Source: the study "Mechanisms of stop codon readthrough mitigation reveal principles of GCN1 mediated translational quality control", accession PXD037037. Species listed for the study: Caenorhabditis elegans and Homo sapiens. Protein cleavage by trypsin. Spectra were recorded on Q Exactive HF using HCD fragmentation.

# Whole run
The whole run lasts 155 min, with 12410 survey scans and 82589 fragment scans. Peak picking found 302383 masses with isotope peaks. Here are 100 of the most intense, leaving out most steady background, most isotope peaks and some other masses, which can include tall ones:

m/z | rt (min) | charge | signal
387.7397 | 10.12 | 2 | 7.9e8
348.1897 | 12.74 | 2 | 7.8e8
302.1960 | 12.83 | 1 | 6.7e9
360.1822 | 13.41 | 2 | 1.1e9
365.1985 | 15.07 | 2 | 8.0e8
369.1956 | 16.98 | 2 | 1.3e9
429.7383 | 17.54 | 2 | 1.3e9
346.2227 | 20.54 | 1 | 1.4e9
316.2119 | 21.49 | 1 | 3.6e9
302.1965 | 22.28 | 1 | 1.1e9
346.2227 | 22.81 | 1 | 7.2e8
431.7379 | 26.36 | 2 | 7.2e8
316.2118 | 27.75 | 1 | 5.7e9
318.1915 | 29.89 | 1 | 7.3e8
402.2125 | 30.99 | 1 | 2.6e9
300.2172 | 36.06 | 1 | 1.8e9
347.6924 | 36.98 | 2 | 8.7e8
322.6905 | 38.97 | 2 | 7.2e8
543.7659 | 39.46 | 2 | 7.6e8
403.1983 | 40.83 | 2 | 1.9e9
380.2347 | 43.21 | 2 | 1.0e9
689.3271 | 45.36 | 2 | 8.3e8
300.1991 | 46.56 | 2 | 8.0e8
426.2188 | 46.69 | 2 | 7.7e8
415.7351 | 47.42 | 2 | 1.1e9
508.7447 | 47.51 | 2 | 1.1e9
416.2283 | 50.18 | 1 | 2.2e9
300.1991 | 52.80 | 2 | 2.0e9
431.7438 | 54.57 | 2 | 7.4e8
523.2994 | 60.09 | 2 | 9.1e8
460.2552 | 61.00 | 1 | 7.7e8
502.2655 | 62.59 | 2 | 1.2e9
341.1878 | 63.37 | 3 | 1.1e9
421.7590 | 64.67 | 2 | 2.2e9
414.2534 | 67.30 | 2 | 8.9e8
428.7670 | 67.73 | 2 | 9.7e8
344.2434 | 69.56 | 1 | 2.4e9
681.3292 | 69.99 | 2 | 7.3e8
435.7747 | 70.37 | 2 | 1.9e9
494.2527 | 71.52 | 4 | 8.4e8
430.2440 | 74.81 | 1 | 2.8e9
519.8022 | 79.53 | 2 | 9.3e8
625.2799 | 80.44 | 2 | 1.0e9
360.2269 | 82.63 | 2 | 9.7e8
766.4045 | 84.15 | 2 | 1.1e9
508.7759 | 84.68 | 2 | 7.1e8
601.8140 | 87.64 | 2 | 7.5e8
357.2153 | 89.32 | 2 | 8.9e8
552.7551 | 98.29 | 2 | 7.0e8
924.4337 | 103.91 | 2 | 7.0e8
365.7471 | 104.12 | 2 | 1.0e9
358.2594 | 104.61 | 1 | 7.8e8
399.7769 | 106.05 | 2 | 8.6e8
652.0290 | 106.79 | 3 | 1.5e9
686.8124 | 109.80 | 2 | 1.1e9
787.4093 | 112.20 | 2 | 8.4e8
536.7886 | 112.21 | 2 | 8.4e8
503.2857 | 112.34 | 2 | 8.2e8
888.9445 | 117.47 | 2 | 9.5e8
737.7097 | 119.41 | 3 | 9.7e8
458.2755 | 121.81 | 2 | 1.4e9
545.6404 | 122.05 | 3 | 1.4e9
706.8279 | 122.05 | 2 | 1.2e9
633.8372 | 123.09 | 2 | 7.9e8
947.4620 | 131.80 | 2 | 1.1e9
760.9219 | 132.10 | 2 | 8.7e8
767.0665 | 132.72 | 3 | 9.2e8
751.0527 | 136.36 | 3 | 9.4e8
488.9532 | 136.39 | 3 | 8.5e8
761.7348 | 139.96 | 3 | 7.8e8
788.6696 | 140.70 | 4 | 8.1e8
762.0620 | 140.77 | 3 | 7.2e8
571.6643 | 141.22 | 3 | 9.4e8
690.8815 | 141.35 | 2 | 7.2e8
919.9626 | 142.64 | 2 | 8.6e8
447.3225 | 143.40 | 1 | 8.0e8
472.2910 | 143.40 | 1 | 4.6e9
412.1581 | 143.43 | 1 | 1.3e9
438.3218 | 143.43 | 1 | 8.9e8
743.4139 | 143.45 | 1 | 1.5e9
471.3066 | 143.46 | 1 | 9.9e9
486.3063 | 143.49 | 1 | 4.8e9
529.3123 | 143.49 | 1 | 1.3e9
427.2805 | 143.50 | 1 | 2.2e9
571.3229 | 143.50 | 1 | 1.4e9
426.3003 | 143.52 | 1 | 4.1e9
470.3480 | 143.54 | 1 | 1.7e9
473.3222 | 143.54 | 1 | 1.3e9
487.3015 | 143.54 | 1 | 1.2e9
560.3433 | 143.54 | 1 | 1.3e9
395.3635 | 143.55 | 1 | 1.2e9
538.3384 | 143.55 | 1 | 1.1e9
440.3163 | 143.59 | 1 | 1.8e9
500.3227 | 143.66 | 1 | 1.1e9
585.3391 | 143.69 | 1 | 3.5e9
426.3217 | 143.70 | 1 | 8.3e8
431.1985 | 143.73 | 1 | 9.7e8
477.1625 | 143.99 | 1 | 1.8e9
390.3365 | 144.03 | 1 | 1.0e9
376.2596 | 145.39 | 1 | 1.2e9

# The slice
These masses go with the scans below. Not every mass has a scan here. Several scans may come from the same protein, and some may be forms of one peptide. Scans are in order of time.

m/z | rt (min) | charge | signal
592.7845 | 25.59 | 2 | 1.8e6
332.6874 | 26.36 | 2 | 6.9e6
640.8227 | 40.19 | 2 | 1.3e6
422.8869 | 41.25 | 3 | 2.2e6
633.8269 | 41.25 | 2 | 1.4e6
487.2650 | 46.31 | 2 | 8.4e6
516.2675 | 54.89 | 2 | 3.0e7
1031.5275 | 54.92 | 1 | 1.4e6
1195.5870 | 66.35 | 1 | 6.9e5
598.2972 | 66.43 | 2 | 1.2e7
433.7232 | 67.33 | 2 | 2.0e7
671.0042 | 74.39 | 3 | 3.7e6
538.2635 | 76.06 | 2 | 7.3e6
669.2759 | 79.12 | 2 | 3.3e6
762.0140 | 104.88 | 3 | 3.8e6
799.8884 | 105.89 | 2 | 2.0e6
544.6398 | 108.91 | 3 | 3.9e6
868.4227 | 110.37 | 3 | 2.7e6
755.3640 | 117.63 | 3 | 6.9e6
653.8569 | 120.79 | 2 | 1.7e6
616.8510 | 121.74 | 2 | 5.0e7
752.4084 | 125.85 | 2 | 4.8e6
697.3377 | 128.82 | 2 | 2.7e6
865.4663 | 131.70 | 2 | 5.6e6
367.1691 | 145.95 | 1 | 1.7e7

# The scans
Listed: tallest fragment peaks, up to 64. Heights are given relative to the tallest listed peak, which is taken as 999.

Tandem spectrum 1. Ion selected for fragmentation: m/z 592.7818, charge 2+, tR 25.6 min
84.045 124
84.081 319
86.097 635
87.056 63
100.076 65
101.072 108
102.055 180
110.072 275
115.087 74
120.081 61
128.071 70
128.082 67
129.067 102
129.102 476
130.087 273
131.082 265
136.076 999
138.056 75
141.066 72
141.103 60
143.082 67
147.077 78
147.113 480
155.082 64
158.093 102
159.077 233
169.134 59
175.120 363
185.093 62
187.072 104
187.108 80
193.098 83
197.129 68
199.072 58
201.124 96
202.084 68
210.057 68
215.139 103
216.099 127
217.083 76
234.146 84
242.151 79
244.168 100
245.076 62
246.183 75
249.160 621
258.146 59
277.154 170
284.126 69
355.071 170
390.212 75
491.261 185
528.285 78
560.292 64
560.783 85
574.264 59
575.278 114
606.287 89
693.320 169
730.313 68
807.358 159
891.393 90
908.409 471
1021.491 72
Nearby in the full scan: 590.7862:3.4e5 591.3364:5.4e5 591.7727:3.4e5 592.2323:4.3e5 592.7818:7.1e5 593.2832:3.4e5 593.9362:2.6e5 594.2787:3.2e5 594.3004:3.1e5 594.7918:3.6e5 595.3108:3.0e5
Possible identities:
1. YLTNSDTTNR [0.99]
Annotated peaks: 175.120 y1+, 390.212 y3+, 491.261 y4+, 606.287 y5+, 693.320 y6+, 807.358 y7+, 908.409 y8+, 1021.491 y9+, 277.154 b2+, 158.093 y1-NH3+, 891.393 y8-NH3+, 249.160 a2+, 197.129 internal-LT-H2O, 199.072 internal-DT-H2O, 202.084 internal-NS, 215.139 internal-LT, 216.099 internal-TN, 217.083 internal-DT, 86.097 imm L/I, 87.056 imm N, 136.076 imm Y

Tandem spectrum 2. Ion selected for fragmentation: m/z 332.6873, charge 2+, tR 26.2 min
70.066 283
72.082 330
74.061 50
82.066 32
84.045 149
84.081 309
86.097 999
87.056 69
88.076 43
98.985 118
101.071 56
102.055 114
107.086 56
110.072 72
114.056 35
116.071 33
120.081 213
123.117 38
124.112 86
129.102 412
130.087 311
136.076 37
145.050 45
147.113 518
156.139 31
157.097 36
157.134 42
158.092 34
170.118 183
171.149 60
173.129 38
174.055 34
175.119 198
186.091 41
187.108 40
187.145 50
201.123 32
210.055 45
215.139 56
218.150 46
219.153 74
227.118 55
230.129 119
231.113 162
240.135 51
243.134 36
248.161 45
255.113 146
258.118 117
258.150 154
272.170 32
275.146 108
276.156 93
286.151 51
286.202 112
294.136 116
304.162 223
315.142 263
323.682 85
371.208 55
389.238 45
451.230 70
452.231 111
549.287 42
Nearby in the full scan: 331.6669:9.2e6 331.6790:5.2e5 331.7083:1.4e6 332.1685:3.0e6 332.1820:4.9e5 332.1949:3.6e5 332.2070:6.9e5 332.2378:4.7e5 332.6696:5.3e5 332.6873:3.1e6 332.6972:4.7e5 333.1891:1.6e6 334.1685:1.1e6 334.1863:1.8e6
Possible identities: not identified

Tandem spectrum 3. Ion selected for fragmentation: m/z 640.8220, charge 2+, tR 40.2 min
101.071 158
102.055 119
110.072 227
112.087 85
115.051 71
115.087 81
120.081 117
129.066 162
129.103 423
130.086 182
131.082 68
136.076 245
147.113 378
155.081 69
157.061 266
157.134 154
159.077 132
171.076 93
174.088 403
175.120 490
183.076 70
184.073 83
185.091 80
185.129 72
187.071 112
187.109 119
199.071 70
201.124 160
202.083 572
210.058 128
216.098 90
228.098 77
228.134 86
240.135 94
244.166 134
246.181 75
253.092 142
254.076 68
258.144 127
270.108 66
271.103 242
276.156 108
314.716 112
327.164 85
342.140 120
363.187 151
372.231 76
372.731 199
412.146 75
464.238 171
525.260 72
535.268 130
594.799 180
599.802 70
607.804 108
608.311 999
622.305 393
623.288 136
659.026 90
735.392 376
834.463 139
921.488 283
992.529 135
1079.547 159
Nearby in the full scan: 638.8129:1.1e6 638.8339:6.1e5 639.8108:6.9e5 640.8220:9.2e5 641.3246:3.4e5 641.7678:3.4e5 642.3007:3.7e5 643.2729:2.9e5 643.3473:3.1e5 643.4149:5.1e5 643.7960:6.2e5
Possible identities:
1. NSSASVISATSEK [0.99]
Annotated peaks: 147.113 y1+, 276.156 y2+, 363.187 y3+, 464.238 y4+, 535.268 y5+, 622.305 y6+, 735.392 y7+, 834.463 y8+, 921.488 y9+, 992.529 y10+, 1079.547 y11+, 202.083 b2+, 129.103 y1-H2O+, 130.086 y1-NH3+, 258.144 y2-H2O+, 184.073 b2-H2O+, 271.103 b3-H2O+, 342.140 b4-H2O+, 174.088 a2+, 102.055 imm E

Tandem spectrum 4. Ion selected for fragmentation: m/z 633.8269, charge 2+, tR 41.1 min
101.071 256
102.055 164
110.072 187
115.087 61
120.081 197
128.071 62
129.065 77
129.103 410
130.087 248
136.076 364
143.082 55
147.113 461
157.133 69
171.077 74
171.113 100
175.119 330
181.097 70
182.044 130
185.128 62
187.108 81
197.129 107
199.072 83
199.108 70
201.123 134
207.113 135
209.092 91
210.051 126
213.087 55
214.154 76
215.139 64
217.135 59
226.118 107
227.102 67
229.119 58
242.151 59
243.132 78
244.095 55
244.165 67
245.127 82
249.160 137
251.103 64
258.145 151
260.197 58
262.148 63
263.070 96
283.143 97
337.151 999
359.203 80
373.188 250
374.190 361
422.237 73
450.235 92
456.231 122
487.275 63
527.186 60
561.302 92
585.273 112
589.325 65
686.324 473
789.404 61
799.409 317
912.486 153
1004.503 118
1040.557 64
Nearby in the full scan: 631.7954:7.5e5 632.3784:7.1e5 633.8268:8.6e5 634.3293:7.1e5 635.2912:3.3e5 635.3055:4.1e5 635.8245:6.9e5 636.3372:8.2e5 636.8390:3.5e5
Possible identities:
1. EPQLITEGHSR [0.99]
Annotated peaks: 175.119 y1+, 262.148 y2+, 456.231 y4+, 585.273 y5+, 686.324 y6+, 799.409 y7+, 912.486 y8+, 1040.557 y9+, 227.102 b2+, 245.127 y2-NH3+, 209.092 b2-H2O+, 337.151 b3-H2O+, 450.235 b4-H2O+, 102.055 a1+, 199.108 a2+, 101.071 imm Q, 110.072 imm H

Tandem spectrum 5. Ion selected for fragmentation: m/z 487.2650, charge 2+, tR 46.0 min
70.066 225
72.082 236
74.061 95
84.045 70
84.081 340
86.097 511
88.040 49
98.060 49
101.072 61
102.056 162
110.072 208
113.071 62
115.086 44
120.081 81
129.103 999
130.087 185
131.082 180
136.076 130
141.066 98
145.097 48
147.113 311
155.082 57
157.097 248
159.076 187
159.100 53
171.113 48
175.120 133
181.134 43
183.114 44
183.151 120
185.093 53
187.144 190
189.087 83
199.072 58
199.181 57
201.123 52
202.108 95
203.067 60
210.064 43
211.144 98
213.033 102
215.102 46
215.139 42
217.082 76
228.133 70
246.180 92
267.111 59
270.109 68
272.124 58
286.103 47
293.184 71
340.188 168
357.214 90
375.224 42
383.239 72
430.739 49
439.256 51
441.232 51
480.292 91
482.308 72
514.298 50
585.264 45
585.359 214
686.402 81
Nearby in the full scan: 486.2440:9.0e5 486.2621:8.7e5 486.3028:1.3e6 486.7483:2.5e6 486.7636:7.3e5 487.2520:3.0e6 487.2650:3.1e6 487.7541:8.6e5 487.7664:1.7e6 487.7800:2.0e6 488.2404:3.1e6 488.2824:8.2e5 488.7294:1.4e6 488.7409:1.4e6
Possible identities:
1. ASETPIEVK [0.99]
Annotated peaks: 147.113 y1+, 246.180 y2+, 375.224 y3+, 585.359 y5+, 293.184 y5++, 686.402 y6+, 159.076 b2+, 129.103 y1-H2O+, 130.087 y1-NH3+, 357.214 y3-H2O+, 141.066 b2-H2O+, 270.109 b3-H2O+, 131.082 a2+, 340.188 internal-PIE, 439.256 internal-PIEV, 441.232 internal-ETPI, 70.066 imm P, 72.082 imm V, 74.061 imm T, 84.045 imm E-H2O, 84.081 imm K-NH3, 86.097 imm L/I, 102.056 imm E

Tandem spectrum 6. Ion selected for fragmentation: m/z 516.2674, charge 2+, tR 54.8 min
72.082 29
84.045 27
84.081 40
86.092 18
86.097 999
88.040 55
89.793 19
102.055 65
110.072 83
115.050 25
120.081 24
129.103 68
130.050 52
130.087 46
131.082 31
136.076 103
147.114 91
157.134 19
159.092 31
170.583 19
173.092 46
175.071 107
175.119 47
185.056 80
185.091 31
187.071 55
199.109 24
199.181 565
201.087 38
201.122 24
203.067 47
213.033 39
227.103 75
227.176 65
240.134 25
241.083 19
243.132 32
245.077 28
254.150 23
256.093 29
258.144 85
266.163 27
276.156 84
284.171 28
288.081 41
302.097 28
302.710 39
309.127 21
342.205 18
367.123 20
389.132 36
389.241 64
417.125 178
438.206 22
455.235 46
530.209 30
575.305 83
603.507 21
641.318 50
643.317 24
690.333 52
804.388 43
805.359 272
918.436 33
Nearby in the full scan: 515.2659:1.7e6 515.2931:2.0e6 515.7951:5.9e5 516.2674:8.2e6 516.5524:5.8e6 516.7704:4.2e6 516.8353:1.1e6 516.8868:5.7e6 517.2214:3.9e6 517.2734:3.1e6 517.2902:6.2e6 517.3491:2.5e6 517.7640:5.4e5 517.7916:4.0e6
Possible identities:
1. LIDDGEIEK [0.99]
Annotated peaks: 147.114 y1+, 276.156 y2+, 389.241 y3+, 575.305 y5+, 690.333 y6+, 805.359 y7+, 918.436 y8+, 227.176 b2+, 342.205 b3+, 129.103 y1-H2O+, 130.087 y1-NH3+, 258.144 y2-H2O+, 199.181 a2+, 187.071 internal-GE, 243.132 internal-EI, 288.081 internal-DDG, 302.097 internal-DGE, 417.125 internal-DDGE, 84.045 imm E-H2O, 84.081 imm K-NH3, 86.097 imm L/I, 88.040 imm D, 102.055 imm E

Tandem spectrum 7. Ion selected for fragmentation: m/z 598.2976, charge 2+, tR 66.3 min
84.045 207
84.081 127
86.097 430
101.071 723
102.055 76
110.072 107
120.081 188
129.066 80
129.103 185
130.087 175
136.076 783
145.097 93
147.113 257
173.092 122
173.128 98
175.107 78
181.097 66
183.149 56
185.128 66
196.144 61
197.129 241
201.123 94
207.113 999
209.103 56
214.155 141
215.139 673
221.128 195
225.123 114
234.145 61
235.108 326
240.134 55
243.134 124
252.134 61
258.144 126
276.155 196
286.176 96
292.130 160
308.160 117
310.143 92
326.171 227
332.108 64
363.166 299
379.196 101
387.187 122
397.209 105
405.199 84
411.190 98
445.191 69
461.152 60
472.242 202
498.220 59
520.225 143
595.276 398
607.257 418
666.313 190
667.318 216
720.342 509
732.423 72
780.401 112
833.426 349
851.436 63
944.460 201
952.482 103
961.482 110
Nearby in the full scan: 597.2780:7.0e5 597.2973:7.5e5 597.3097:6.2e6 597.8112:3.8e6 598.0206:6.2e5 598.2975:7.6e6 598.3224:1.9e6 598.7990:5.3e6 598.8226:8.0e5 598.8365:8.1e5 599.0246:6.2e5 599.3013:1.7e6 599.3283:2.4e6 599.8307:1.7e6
Possible identities:
1. AYQILSDEEK [0.99]
Annotated peaks: 147.113 y1+, 276.155 y2+, 405.199 y3+, 520.225 y4+, 607.257 y5+, 720.342 y6+, 833.426 y7+, 961.482 y8+, 235.108 b2+, 363.166 b3+, 129.103 y1-H2O+, 130.087 y1-NH3+, 258.144 y2-H2O+, 387.187 y3-H2O+, 944.460 y8-NH3+, 472.242 y8-H2O++, 207.113 a2+, 173.128 internal-LS-CO, 201.123 internal-LS, 292.130 internal-YQ, 332.108 internal-SDE, 445.191 internal-LSDE, 461.152 internal-SDEE, 84.045 imm E-H2O, 84.081 imm K-NH3, 86.097 imm L/I, 101.071 imm Q, 102.055 imm E, 136.076 imm Y

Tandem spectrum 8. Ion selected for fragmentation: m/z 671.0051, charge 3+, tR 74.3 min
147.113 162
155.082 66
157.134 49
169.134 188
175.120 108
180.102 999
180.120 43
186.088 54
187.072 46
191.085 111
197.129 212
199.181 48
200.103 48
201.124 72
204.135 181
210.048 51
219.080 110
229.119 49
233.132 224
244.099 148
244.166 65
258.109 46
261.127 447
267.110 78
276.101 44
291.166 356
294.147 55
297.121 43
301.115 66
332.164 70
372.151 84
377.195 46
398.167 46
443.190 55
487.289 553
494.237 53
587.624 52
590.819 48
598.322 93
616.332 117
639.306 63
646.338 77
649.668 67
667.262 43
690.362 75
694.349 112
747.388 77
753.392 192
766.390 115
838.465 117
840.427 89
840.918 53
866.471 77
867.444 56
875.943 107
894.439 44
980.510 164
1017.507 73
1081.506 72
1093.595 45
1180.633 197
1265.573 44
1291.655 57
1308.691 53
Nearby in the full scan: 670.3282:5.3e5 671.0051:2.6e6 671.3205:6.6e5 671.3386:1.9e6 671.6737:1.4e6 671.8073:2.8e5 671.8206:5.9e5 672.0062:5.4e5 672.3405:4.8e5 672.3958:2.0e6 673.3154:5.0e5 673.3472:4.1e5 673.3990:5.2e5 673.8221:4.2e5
Possible identities:
1. IM[+15.9949]AGENAQSLNLHEPVSGK [0.99]
Annotated peaks: 147.113 y1+, 204.135 y2+, 291.166 y3+, 487.289 y5+, 616.332 y6+, 753.392 y7+, 377.195 y7++, 866.471 y8+, 980.510 y9+, 1093.595 y10+, 1180.633 y11+, 590.819 y11++, 1308.691 y12+, 690.362 y13++, 747.388 y14++, 840.427 y16++, 875.943 y17++, 261.127 b2+, 332.164 b3+, 598.322 y6-H2O+, 1291.655 y12-NH3+, 646.338 y12-NH3++, 197.129 b2-CH4SO+, 639.306 b7-CH4SO+, 233.132 a2+, 649.668 parent-CH4SO+++, 186.088 internal-NA, 187.072 internal-GE, 191.085 internal-M[+15.9949]A-CO, 200.103 internal-AQ, 201.124 internal-SL, 219.080 internal-M[+15.9949]A, 258.109 internal-AGE, 267.110 internal-HE, 276.101 internal-M[+15.9949]AG, 301.115 internal-GEN, 372.151 internal-AGEN, 443.190 internal-ENAQ, 494.237 internal-NLHE

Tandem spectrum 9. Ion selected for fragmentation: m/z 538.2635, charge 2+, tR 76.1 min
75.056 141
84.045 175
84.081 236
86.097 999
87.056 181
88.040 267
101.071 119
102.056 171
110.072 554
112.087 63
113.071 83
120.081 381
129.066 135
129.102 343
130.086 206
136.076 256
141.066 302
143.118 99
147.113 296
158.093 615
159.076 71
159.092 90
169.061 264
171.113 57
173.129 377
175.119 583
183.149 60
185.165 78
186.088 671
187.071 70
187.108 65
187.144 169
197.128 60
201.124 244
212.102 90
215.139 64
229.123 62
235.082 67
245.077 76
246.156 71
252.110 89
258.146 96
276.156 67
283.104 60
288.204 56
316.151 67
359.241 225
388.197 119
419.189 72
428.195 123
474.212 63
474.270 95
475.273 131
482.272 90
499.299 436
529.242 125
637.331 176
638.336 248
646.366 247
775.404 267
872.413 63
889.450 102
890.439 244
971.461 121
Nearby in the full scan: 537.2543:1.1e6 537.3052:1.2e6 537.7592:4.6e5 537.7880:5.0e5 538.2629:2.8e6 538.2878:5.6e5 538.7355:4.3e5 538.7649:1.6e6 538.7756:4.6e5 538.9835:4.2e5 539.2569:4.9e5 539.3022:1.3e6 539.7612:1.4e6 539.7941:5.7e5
Possible identities:
1. NADEFPNLR [0.99]
Annotated peaks: 175.119 y1+, 288.204 y2+, 499.299 y4+, 646.366 y5+, 775.404 y6+, 890.439 y7+, 186.088 b2+, 482.272 y4-NH3+, 169.061 b2-NH3+, 283.104 b3-H2O+, 87.056 a1+, 158.093 a2+, 159.076 internal-AD-CO, 187.071 internal-AD, 212.102 internal-PN, 245.077 internal-DE, 84.045 imm E-H2O, 86.097 imm L/I, 88.040 imm D, 102.056 imm E, 112.087 imm R-NH3, 120.081 imm F

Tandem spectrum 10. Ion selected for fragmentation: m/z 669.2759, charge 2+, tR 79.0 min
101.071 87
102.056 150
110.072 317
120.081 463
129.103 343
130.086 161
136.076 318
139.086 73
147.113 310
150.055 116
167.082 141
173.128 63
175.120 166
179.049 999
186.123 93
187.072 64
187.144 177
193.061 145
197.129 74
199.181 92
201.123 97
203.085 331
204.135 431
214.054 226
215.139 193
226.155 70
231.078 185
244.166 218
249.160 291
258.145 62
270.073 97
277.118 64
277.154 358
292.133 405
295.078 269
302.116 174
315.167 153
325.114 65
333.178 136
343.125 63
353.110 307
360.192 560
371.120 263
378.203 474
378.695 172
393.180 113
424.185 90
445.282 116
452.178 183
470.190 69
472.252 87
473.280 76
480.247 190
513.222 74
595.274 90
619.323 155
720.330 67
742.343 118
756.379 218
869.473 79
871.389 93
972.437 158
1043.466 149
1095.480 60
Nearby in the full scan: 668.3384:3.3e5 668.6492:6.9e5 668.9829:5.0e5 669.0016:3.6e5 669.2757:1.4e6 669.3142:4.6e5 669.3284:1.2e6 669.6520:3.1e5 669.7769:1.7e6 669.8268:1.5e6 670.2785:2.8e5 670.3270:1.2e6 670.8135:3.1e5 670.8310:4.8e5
Possible identities:
1. M[+15.9949]M[+15.9949]ATEFDFEGK [0.99]
Annotated peaks: 147.113 y1+, 204.135 y2+, 333.178 y3+, 480.247 y4+, 595.274 y5+, 742.343 y6+, 871.389 y7+, 972.437 y8+, 1043.466 y9+, 295.078 b2+, 129.103 y1-H2O+, 130.086 y1-NH3+, 186.123 y2-H2O+, 315.167 y3-H2O+, 231.078 b2-CH4SO+, 302.116 b3-CH4SO+, 102.056 imm E, 120.081 imm F

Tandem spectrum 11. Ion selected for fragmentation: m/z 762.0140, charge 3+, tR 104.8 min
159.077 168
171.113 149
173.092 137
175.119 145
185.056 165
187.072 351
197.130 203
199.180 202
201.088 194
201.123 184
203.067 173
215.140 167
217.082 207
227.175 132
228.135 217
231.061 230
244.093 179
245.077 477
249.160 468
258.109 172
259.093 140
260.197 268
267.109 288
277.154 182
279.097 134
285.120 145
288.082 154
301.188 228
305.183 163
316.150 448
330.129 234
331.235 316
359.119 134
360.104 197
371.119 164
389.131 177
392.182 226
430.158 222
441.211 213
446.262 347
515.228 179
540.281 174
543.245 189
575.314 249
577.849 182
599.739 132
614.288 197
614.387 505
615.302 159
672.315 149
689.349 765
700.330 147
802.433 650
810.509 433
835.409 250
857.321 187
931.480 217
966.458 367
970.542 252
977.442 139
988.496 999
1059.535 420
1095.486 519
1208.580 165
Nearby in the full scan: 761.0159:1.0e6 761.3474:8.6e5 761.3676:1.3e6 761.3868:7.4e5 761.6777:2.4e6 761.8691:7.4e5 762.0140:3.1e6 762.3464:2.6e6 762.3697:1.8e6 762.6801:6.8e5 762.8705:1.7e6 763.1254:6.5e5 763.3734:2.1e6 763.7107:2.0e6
Possible identities:
1. IYDETGSVDDEAGELNEDALK with an M+1 precursor [0.99]
Annotated peaks: 260.197 y2+, 331.235 y3+, 446.262 y4+, 689.349 y6+, 802.433 y7+, 931.480 y8+, 988.496 y9+, 1059.535 y10+, 277.154 b2+, 392.182 b3+, 672.315 y6-NH3+, 249.160 a2+, 258.109 internal-EAG, 330.129 internal-VDD, 359.119 internal-NED, 360.104 internal-DDE, 430.158 internal-NEDA

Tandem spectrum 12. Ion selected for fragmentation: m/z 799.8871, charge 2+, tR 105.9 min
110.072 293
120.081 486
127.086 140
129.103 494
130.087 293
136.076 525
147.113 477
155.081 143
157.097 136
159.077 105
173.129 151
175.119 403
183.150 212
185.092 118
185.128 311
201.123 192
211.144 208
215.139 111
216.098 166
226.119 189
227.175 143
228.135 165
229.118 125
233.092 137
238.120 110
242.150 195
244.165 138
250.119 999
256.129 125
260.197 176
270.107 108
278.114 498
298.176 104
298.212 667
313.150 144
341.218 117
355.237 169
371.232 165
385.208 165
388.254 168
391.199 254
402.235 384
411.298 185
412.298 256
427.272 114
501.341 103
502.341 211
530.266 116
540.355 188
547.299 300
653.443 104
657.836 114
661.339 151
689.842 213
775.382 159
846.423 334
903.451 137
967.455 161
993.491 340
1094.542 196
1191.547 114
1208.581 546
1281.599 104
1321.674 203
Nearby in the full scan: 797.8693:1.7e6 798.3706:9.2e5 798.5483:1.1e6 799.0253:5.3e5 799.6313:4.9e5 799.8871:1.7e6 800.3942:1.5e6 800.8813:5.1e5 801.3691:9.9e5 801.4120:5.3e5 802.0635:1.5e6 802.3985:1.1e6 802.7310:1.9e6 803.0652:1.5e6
Possible identities:
1. NYINTFANNPQFR [0.90]
Annotated peaks: 175.119 y1+, 547.299 y4+, 661.339 y5+, 775.382 y6+, 846.423 y7+, 993.491 y8+, 1094.542 y9+, 1208.581 y10+, 1321.674 y11+, 278.114 b2+, 391.199 b3+, 1191.547 y10-NH3+, 250.119 a2+, 120.081 imm F, 136.076 imm Y

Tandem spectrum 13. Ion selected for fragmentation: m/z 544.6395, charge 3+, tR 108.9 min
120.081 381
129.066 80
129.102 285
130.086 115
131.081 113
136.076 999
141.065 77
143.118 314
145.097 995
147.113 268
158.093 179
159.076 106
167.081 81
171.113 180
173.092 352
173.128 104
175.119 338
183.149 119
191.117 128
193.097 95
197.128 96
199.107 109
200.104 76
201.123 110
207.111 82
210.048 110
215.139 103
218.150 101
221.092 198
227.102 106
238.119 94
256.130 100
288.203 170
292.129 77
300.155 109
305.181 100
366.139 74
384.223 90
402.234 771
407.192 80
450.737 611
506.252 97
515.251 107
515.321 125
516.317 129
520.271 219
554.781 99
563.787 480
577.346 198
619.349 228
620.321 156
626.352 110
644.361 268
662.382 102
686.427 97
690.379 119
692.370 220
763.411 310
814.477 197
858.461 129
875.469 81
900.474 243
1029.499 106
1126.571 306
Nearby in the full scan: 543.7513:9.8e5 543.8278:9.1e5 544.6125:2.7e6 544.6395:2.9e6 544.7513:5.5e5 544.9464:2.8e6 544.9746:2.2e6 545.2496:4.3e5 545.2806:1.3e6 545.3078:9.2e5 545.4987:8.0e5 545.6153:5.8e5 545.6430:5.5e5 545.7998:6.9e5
Possible identities:
1. KYDIVAQGIELPSAK [0.99]
Annotated peaks: 147.113 y1+, 218.150 y2+, 305.181 y3+, 402.234 y4+, 515.321 y5+, 644.361 y6+, 814.477 y8+, 407.192 b3+, 520.271 b4+, 619.349 b5+, 690.379 b6+, 875.469 b8+, 129.102 y1-H2O+, 130.086 y1-NH3+, 201.123 y2-NH3+, 384.223 y4-H2O+, 626.352 y6-H2O+, 662.382 a6+, 238.119 internal-PSA-H2O, 256.130 internal-PSA, 300.155 internal-GIE, 136.076 imm Y
Probable second peptide in the scan: TAYGLPEHADAFALR, 3+, precursor 544.61. Ions: 173.092 b2+, 175.119 y1+, 288.203 y2+, 577.346 y5+, 692.370 y6+, 763.411 y7+, 900.474 y8+

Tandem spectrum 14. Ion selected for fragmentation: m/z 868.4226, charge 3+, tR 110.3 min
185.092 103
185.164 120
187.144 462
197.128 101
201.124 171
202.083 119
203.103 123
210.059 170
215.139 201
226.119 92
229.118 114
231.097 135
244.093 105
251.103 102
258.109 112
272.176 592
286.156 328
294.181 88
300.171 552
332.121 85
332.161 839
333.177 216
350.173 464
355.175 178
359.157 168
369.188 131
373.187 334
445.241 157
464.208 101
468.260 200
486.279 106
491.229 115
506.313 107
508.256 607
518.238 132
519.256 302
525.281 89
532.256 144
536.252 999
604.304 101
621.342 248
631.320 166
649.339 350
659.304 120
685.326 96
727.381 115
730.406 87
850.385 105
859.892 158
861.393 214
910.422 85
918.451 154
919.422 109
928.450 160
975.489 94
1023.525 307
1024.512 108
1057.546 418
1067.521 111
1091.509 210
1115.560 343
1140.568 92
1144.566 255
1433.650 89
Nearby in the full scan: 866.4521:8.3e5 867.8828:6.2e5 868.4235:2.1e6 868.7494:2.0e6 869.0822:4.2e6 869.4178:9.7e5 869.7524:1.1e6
Possible identities:
1. GGGGSGPSPISPRPTTEPQDFYELR with an M+1 precursor [0.60]
2. TITEQIQEVENNM[+15.9949]PETSHFLAR [0.10]
3. something else [0.30]
More than one peptide fits the precursor and some of the fragments.
Annotated peaks (first sequence): 727.381 y5+, 1067.521 y8+, 918.451 y15++, 1023.525 y17++, 1115.560 y19++

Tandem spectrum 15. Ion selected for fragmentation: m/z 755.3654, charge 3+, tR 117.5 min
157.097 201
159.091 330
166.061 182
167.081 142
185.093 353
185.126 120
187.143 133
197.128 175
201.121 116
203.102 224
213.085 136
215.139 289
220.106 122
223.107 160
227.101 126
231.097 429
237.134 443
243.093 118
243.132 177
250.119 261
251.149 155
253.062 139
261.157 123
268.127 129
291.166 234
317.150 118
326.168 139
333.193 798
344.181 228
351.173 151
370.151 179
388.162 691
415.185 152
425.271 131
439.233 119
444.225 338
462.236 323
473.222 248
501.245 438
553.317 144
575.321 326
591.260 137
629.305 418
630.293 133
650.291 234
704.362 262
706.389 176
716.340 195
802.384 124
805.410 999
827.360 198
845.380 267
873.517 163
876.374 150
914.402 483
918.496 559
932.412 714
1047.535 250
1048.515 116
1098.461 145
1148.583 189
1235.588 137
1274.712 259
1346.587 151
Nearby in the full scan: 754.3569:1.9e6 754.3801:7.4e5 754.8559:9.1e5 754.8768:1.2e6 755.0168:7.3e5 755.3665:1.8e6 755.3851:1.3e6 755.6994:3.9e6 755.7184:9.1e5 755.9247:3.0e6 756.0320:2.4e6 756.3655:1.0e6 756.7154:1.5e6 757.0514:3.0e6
Possible identities:
1. SYHLQSESPSTEITEIEWK [0.99]
Annotated peaks: 333.193 y2+, 462.236 y3+, 575.321 y4+, 704.362 y5+, 805.410 y6+, 918.496 y7+, 1047.535 y8+, 1148.583 y9+, 388.162 b3+, 501.245 b4+, 629.305 b5+, 716.340 b6+, 845.380 b7+, 932.412 b8+, 1346.587 b12+, 444.225 y3-H2O+, 370.151 b3-H2O+, 914.402 b8-H2O+, 223.107 a2+, 157.097 internal-SP-CO, 167.081 internal-SP-H2O, 185.093 internal-SP, 187.143 internal-IT-CO, 197.128 internal-IT-H2O, 203.102 internal-TE-CO, 213.085 internal-TE-H2O, 215.139 internal-IT, 231.097 internal-TE, 243.132 internal-EI, 251.149 internal-HL, 344.181 internal-TEI, 415.185 internal-PSTE, 473.222 internal-EITE, 159.091 imm W

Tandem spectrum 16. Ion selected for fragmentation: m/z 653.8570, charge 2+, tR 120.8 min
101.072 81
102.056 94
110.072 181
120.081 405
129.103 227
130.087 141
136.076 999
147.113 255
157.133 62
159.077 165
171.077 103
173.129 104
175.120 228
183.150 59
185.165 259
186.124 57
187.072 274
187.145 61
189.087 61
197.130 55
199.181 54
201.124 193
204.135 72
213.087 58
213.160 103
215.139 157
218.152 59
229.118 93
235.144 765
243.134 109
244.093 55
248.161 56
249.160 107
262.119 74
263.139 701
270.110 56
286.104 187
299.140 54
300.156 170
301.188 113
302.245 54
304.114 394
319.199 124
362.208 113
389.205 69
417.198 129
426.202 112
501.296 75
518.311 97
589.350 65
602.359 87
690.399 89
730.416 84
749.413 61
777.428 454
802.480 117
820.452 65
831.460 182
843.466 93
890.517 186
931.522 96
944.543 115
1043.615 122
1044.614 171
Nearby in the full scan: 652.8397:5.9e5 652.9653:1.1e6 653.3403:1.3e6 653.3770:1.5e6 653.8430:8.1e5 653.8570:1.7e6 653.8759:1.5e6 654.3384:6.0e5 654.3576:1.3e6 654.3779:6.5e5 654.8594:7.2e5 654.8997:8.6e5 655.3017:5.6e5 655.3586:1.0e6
Possible identities:
1. STDLISTAPFVR [0.99]
Annotated peaks: 175.120 y1+, 518.311 y4+, 589.350 y5+, 690.399 y6+, 777.428 y7+, 890.517 y8+, 189.087 b2+, 304.114 b3+, 417.198 b4+, 171.077 b2-H2O+, 286.104 b3-H2O+, 389.205 a4+, 120.081 imm F

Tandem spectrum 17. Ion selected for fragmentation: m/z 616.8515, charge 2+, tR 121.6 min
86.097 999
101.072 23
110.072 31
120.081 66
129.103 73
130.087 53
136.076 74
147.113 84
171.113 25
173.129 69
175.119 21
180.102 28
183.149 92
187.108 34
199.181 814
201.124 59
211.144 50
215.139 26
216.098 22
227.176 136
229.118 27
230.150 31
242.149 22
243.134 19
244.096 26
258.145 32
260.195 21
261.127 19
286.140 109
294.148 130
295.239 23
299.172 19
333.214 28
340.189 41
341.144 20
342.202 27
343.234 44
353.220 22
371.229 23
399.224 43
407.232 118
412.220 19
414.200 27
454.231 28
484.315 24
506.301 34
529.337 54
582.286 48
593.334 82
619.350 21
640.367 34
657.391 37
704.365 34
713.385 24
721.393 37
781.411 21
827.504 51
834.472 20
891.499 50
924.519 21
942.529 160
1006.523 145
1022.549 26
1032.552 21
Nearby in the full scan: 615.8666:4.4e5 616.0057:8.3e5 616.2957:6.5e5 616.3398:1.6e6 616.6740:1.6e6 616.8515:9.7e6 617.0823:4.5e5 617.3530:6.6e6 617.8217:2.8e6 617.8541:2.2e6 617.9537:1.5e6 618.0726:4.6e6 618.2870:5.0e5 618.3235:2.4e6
Possible identities:
1. LIDGLQSVLM[+15.9949]K [0.99]
Annotated peaks: 147.113 y1+, 294.148 y2+, 407.232 y3+, 506.301 y4+, 593.334 y5+, 721.393 y6+, 834.472 y7+, 891.499 y8+, 1006.523 y9+, 227.176 b2+, 342.202 b3+, 399.224 b4+, 640.367 b6+, 129.103 y1-H2O+, 130.087 y1-NH3+, 230.150 y2-CH4SO+, 343.234 y3-CH4SO+, 529.337 y5-CH4SO+, 657.391 y6-CH4SO+, 704.365 y6-NH3+, 827.504 y8-CH4SO+, 942.529 y9-CH4SO+, 199.181 a2+, 371.229 a4+, 171.113 internal-GL, 187.108 internal-SV, 201.124 internal-ID-CO, 216.098 internal-QS, 229.118 internal-ID, 242.149 internal-LQ, 261.127 internal-LM[+15.9949], 286.140 internal-IDG, 299.172 internal-GLQ, 414.200 internal-DGLQ, 86.097 imm L/I, 101.072 imm Q

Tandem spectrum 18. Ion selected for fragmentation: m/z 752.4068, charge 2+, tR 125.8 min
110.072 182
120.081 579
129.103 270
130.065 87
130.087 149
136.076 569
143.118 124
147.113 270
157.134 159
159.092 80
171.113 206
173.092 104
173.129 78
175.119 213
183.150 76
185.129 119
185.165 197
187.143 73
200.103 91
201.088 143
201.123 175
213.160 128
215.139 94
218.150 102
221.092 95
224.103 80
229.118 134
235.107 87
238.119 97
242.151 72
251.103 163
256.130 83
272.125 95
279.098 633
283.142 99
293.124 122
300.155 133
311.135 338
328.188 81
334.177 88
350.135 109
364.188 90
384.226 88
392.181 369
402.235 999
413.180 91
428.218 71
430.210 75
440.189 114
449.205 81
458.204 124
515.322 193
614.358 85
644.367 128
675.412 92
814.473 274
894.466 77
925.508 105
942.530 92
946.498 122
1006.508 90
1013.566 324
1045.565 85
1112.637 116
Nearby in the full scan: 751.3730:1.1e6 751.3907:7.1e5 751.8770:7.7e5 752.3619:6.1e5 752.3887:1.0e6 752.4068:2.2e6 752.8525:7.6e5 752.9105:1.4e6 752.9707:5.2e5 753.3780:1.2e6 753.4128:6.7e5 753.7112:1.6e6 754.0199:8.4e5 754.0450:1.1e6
Against scan 13, this peptide measures about 128.10 Da lighter. Recurring here: that scan's y1+, y2+, y4+, y5+, y6+ and y8+. Moved by the same mass: that scan's b3+ to 279.098 (b2+ here), b4+ to 392.181 (b3+ here).
Possible identities:
1. YDIVAQGIELPSAK [0.99]
Annotated peaks: 147.113 y1+, 218.150 y2+, 402.235 y4+, 515.322 y5+, 644.367 y6+, 814.473 y8+, 942.530 y9+, 1013.566 y10+, 1112.637 y11+, 279.098 b2+, 392.181 b3+, 129.103 y1-H2O+, 130.087 y1-NH3+, 201.123 y2-NH3+, 384.226 y4-H2O+, 925.508 y9-NH3+, 251.103 a2+, 364.188 a3+, 143.118 internal-VA-CO, 171.113 internal-VA, 185.165 internal-IV-CO, 200.103 internal-AQ, 213.160 internal-IV, 229.118 internal-DI, 238.119 internal-PSA-H2O, 256.130 internal-PSA, 300.155 internal-GIE, 328.188 internal-DIV, 428.218 internal-QGIE, 136.076 imm Y

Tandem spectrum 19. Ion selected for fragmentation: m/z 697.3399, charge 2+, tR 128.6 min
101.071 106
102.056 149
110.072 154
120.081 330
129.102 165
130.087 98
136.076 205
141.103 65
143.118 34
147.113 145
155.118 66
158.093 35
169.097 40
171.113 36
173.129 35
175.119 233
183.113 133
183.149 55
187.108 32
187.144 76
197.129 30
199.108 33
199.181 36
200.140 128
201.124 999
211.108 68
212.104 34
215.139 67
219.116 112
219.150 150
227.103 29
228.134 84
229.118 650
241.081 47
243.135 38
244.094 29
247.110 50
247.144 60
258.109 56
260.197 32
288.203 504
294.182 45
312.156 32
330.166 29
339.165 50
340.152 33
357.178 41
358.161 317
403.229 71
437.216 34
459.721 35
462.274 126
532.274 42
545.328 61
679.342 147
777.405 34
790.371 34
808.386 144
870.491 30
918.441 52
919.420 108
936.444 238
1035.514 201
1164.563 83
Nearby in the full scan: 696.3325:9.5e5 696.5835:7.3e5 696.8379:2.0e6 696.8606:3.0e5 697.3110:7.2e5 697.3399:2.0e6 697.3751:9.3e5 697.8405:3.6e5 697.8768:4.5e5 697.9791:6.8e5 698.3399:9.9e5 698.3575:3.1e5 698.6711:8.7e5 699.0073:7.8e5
Possible identities:
1. DLEVQEFEDLR with an M+1 precursor [0.99]
Annotated peaks: 175.119 y1+, 288.203 y2+, 403.229 y3+, 532.274 y4+, 679.342 y5+, 808.386 y6+, 936.444 y7+, 1035.514 y8+, 1164.563 y9+, 229.118 b2+, 358.161 b3+, 158.093 y1-NH3+, 790.371 y6-H2O+, 918.441 y7-H2O+, 919.420 y7-NH3+, 459.721 y7-H2O++, 211.108 b2-H2O+, 340.152 b3-H2O+, 201.124 a2+, 330.166 a3+, 200.140 internal-VQ-CO, 215.139 internal-LE-CO, 228.134 internal-VQ, 243.135 internal-LE, 258.109 internal-QE, 339.165 internal-EVQ-H2O, 357.178 internal-EVQ, 101.071 imm Q, 102.056 imm E, 120.081 imm F

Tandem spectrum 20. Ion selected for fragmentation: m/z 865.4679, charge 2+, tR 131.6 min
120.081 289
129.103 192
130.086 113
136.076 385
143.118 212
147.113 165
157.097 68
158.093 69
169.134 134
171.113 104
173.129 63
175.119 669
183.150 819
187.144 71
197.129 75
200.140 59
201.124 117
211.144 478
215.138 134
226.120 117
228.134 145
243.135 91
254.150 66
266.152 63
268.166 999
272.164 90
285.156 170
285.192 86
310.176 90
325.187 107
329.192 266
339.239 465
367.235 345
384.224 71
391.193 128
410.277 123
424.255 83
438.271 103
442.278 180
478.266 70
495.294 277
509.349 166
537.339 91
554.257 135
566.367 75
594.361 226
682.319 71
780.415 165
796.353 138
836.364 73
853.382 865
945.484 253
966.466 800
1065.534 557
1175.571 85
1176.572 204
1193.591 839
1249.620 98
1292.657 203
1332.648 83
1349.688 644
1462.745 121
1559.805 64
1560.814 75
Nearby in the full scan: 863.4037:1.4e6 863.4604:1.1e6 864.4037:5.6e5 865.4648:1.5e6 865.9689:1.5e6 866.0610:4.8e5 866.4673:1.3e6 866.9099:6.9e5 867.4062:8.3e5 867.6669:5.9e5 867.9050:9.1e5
Possible identities:
1. GLPLGVQVIGNQYTDR [0.99]
Annotated peaks: 175.119 y1+, 391.193 y3+, 554.257 y4+, 682.319 y5+, 796.353 y6+, 853.382 y7+, 966.466 y8+, 1065.534 y9+, 1193.591 y10+, 1292.657 y11+, 1349.688 y12+, 1559.805 y14+, 780.415 y14++, 171.113 b2+, 268.166 b3+, 438.271 b5+, 537.339 b6+, 158.093 y1-NH3+, 836.364 y7-NH3+, 1175.571 y10-H2O+, 1176.572 y10-NH3+, 1332.648 y12-NH3+, 143.118 a2+, 410.277 a5+, 509.349 a6+, 129.103 internal-GV-CO, 157.097 internal-GV, 183.150 internal-LP-CO, 200.140 internal-VQ-CO, 211.144 internal-LP, 228.134 internal-VQ, 285.156 internal-GVQ, 367.235 internal-PLGV, 384.224 internal-GVQV, 495.294 internal-PLGVQ, 594.361 internal-PLGVQV, 136.076 imm Y, 1560.814 y14+ 13C

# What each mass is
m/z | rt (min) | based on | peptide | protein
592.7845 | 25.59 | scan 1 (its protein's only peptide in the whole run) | YLTNSDTTNR | lat-1 (rests on one peptide)
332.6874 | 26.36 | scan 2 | unassigned | -
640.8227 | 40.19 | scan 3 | NSSASVISATSEK | mvk-1
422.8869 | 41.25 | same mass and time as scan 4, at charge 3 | EPQLITEGHSR | clp-1
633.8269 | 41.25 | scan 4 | EPQLITEGHSR | clp-1
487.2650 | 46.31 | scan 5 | ASETPIEVK | F44E2.8
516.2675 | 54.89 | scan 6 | LIDDGEIEK | dnj-23
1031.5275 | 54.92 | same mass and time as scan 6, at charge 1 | LIDDGEIEK | dnj-23
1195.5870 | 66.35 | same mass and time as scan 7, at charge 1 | AYQILSDEEK | dnj-23
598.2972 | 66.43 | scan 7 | AYQILSDEEK | dnj-23
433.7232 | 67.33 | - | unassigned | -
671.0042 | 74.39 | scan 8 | IM[+15.9949]AGENAQSLNLHEPVSGK | Amidase domain-containing protein (Q9NAB7)
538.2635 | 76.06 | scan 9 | NADEFPNLR | spr-2
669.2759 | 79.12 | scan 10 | M[+15.9949]M[+15.9949]ATEFDFEGK | cec-5
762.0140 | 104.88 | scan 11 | IYDETGSVDDEAGELNEDALK with an M+1 precursor | dnj-23
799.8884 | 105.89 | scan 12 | NYINTFANNPQFR | clp-1
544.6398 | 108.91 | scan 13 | KYDIVAQGIELPSAK | Amidase domain-containing protein (Q9NAB7)
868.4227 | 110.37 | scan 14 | GGGGSGPSPISPRPTTEPQDFYELR with an M+1 precursor (uncertain) | clp-1, if the peptide is right
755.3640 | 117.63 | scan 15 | SYHLQSESPSTEITEIEWK | spr-2
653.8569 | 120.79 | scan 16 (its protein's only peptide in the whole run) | STDLISTAPFVR | C03G6.17 (rests on one peptide)
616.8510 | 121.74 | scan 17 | LIDGLQSVLM[+15.9949]K | clec-146
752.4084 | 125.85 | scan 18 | YDIVAQGIELPSAK | Amidase domain-containing protein (Q9NAB7)
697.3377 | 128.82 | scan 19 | DLEVQEFEDLR with an M+1 precursor | spr-2
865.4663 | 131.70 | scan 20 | GLPLGVQVIGNQYTDR | Amidase domain-containing protein (Q9NAB7)
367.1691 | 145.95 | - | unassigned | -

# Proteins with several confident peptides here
- Scans 4 and 12: 2 peptides of Calpain clp-1 (clp-1, P34308). These scans cover residues 350-360 and 651-663 of its 780 residues. Scan 14 may belong here too.
- Scans 6, 7 and 11: 3 peptides of J domain-containing protein (dnj-23, Q22751). These scans cover residues 66-75, 78-98 and 163-171 of its 242 residues.
- Scans 8, 13, 18 and 20: 4 peptides of Amidase domain-containing protein (CELE_Y53F4B.18, Q9NAB7). These scans cover residues 288-306, 343-357 and 498-513 of its 535 residues.
- Scans 9, 15 and 19: 3 peptides of Suppressor of presenilin-2 (spr-2, Q18240). These scans cover residues 12-20, 108-118 and 141-159 of its 312 residues.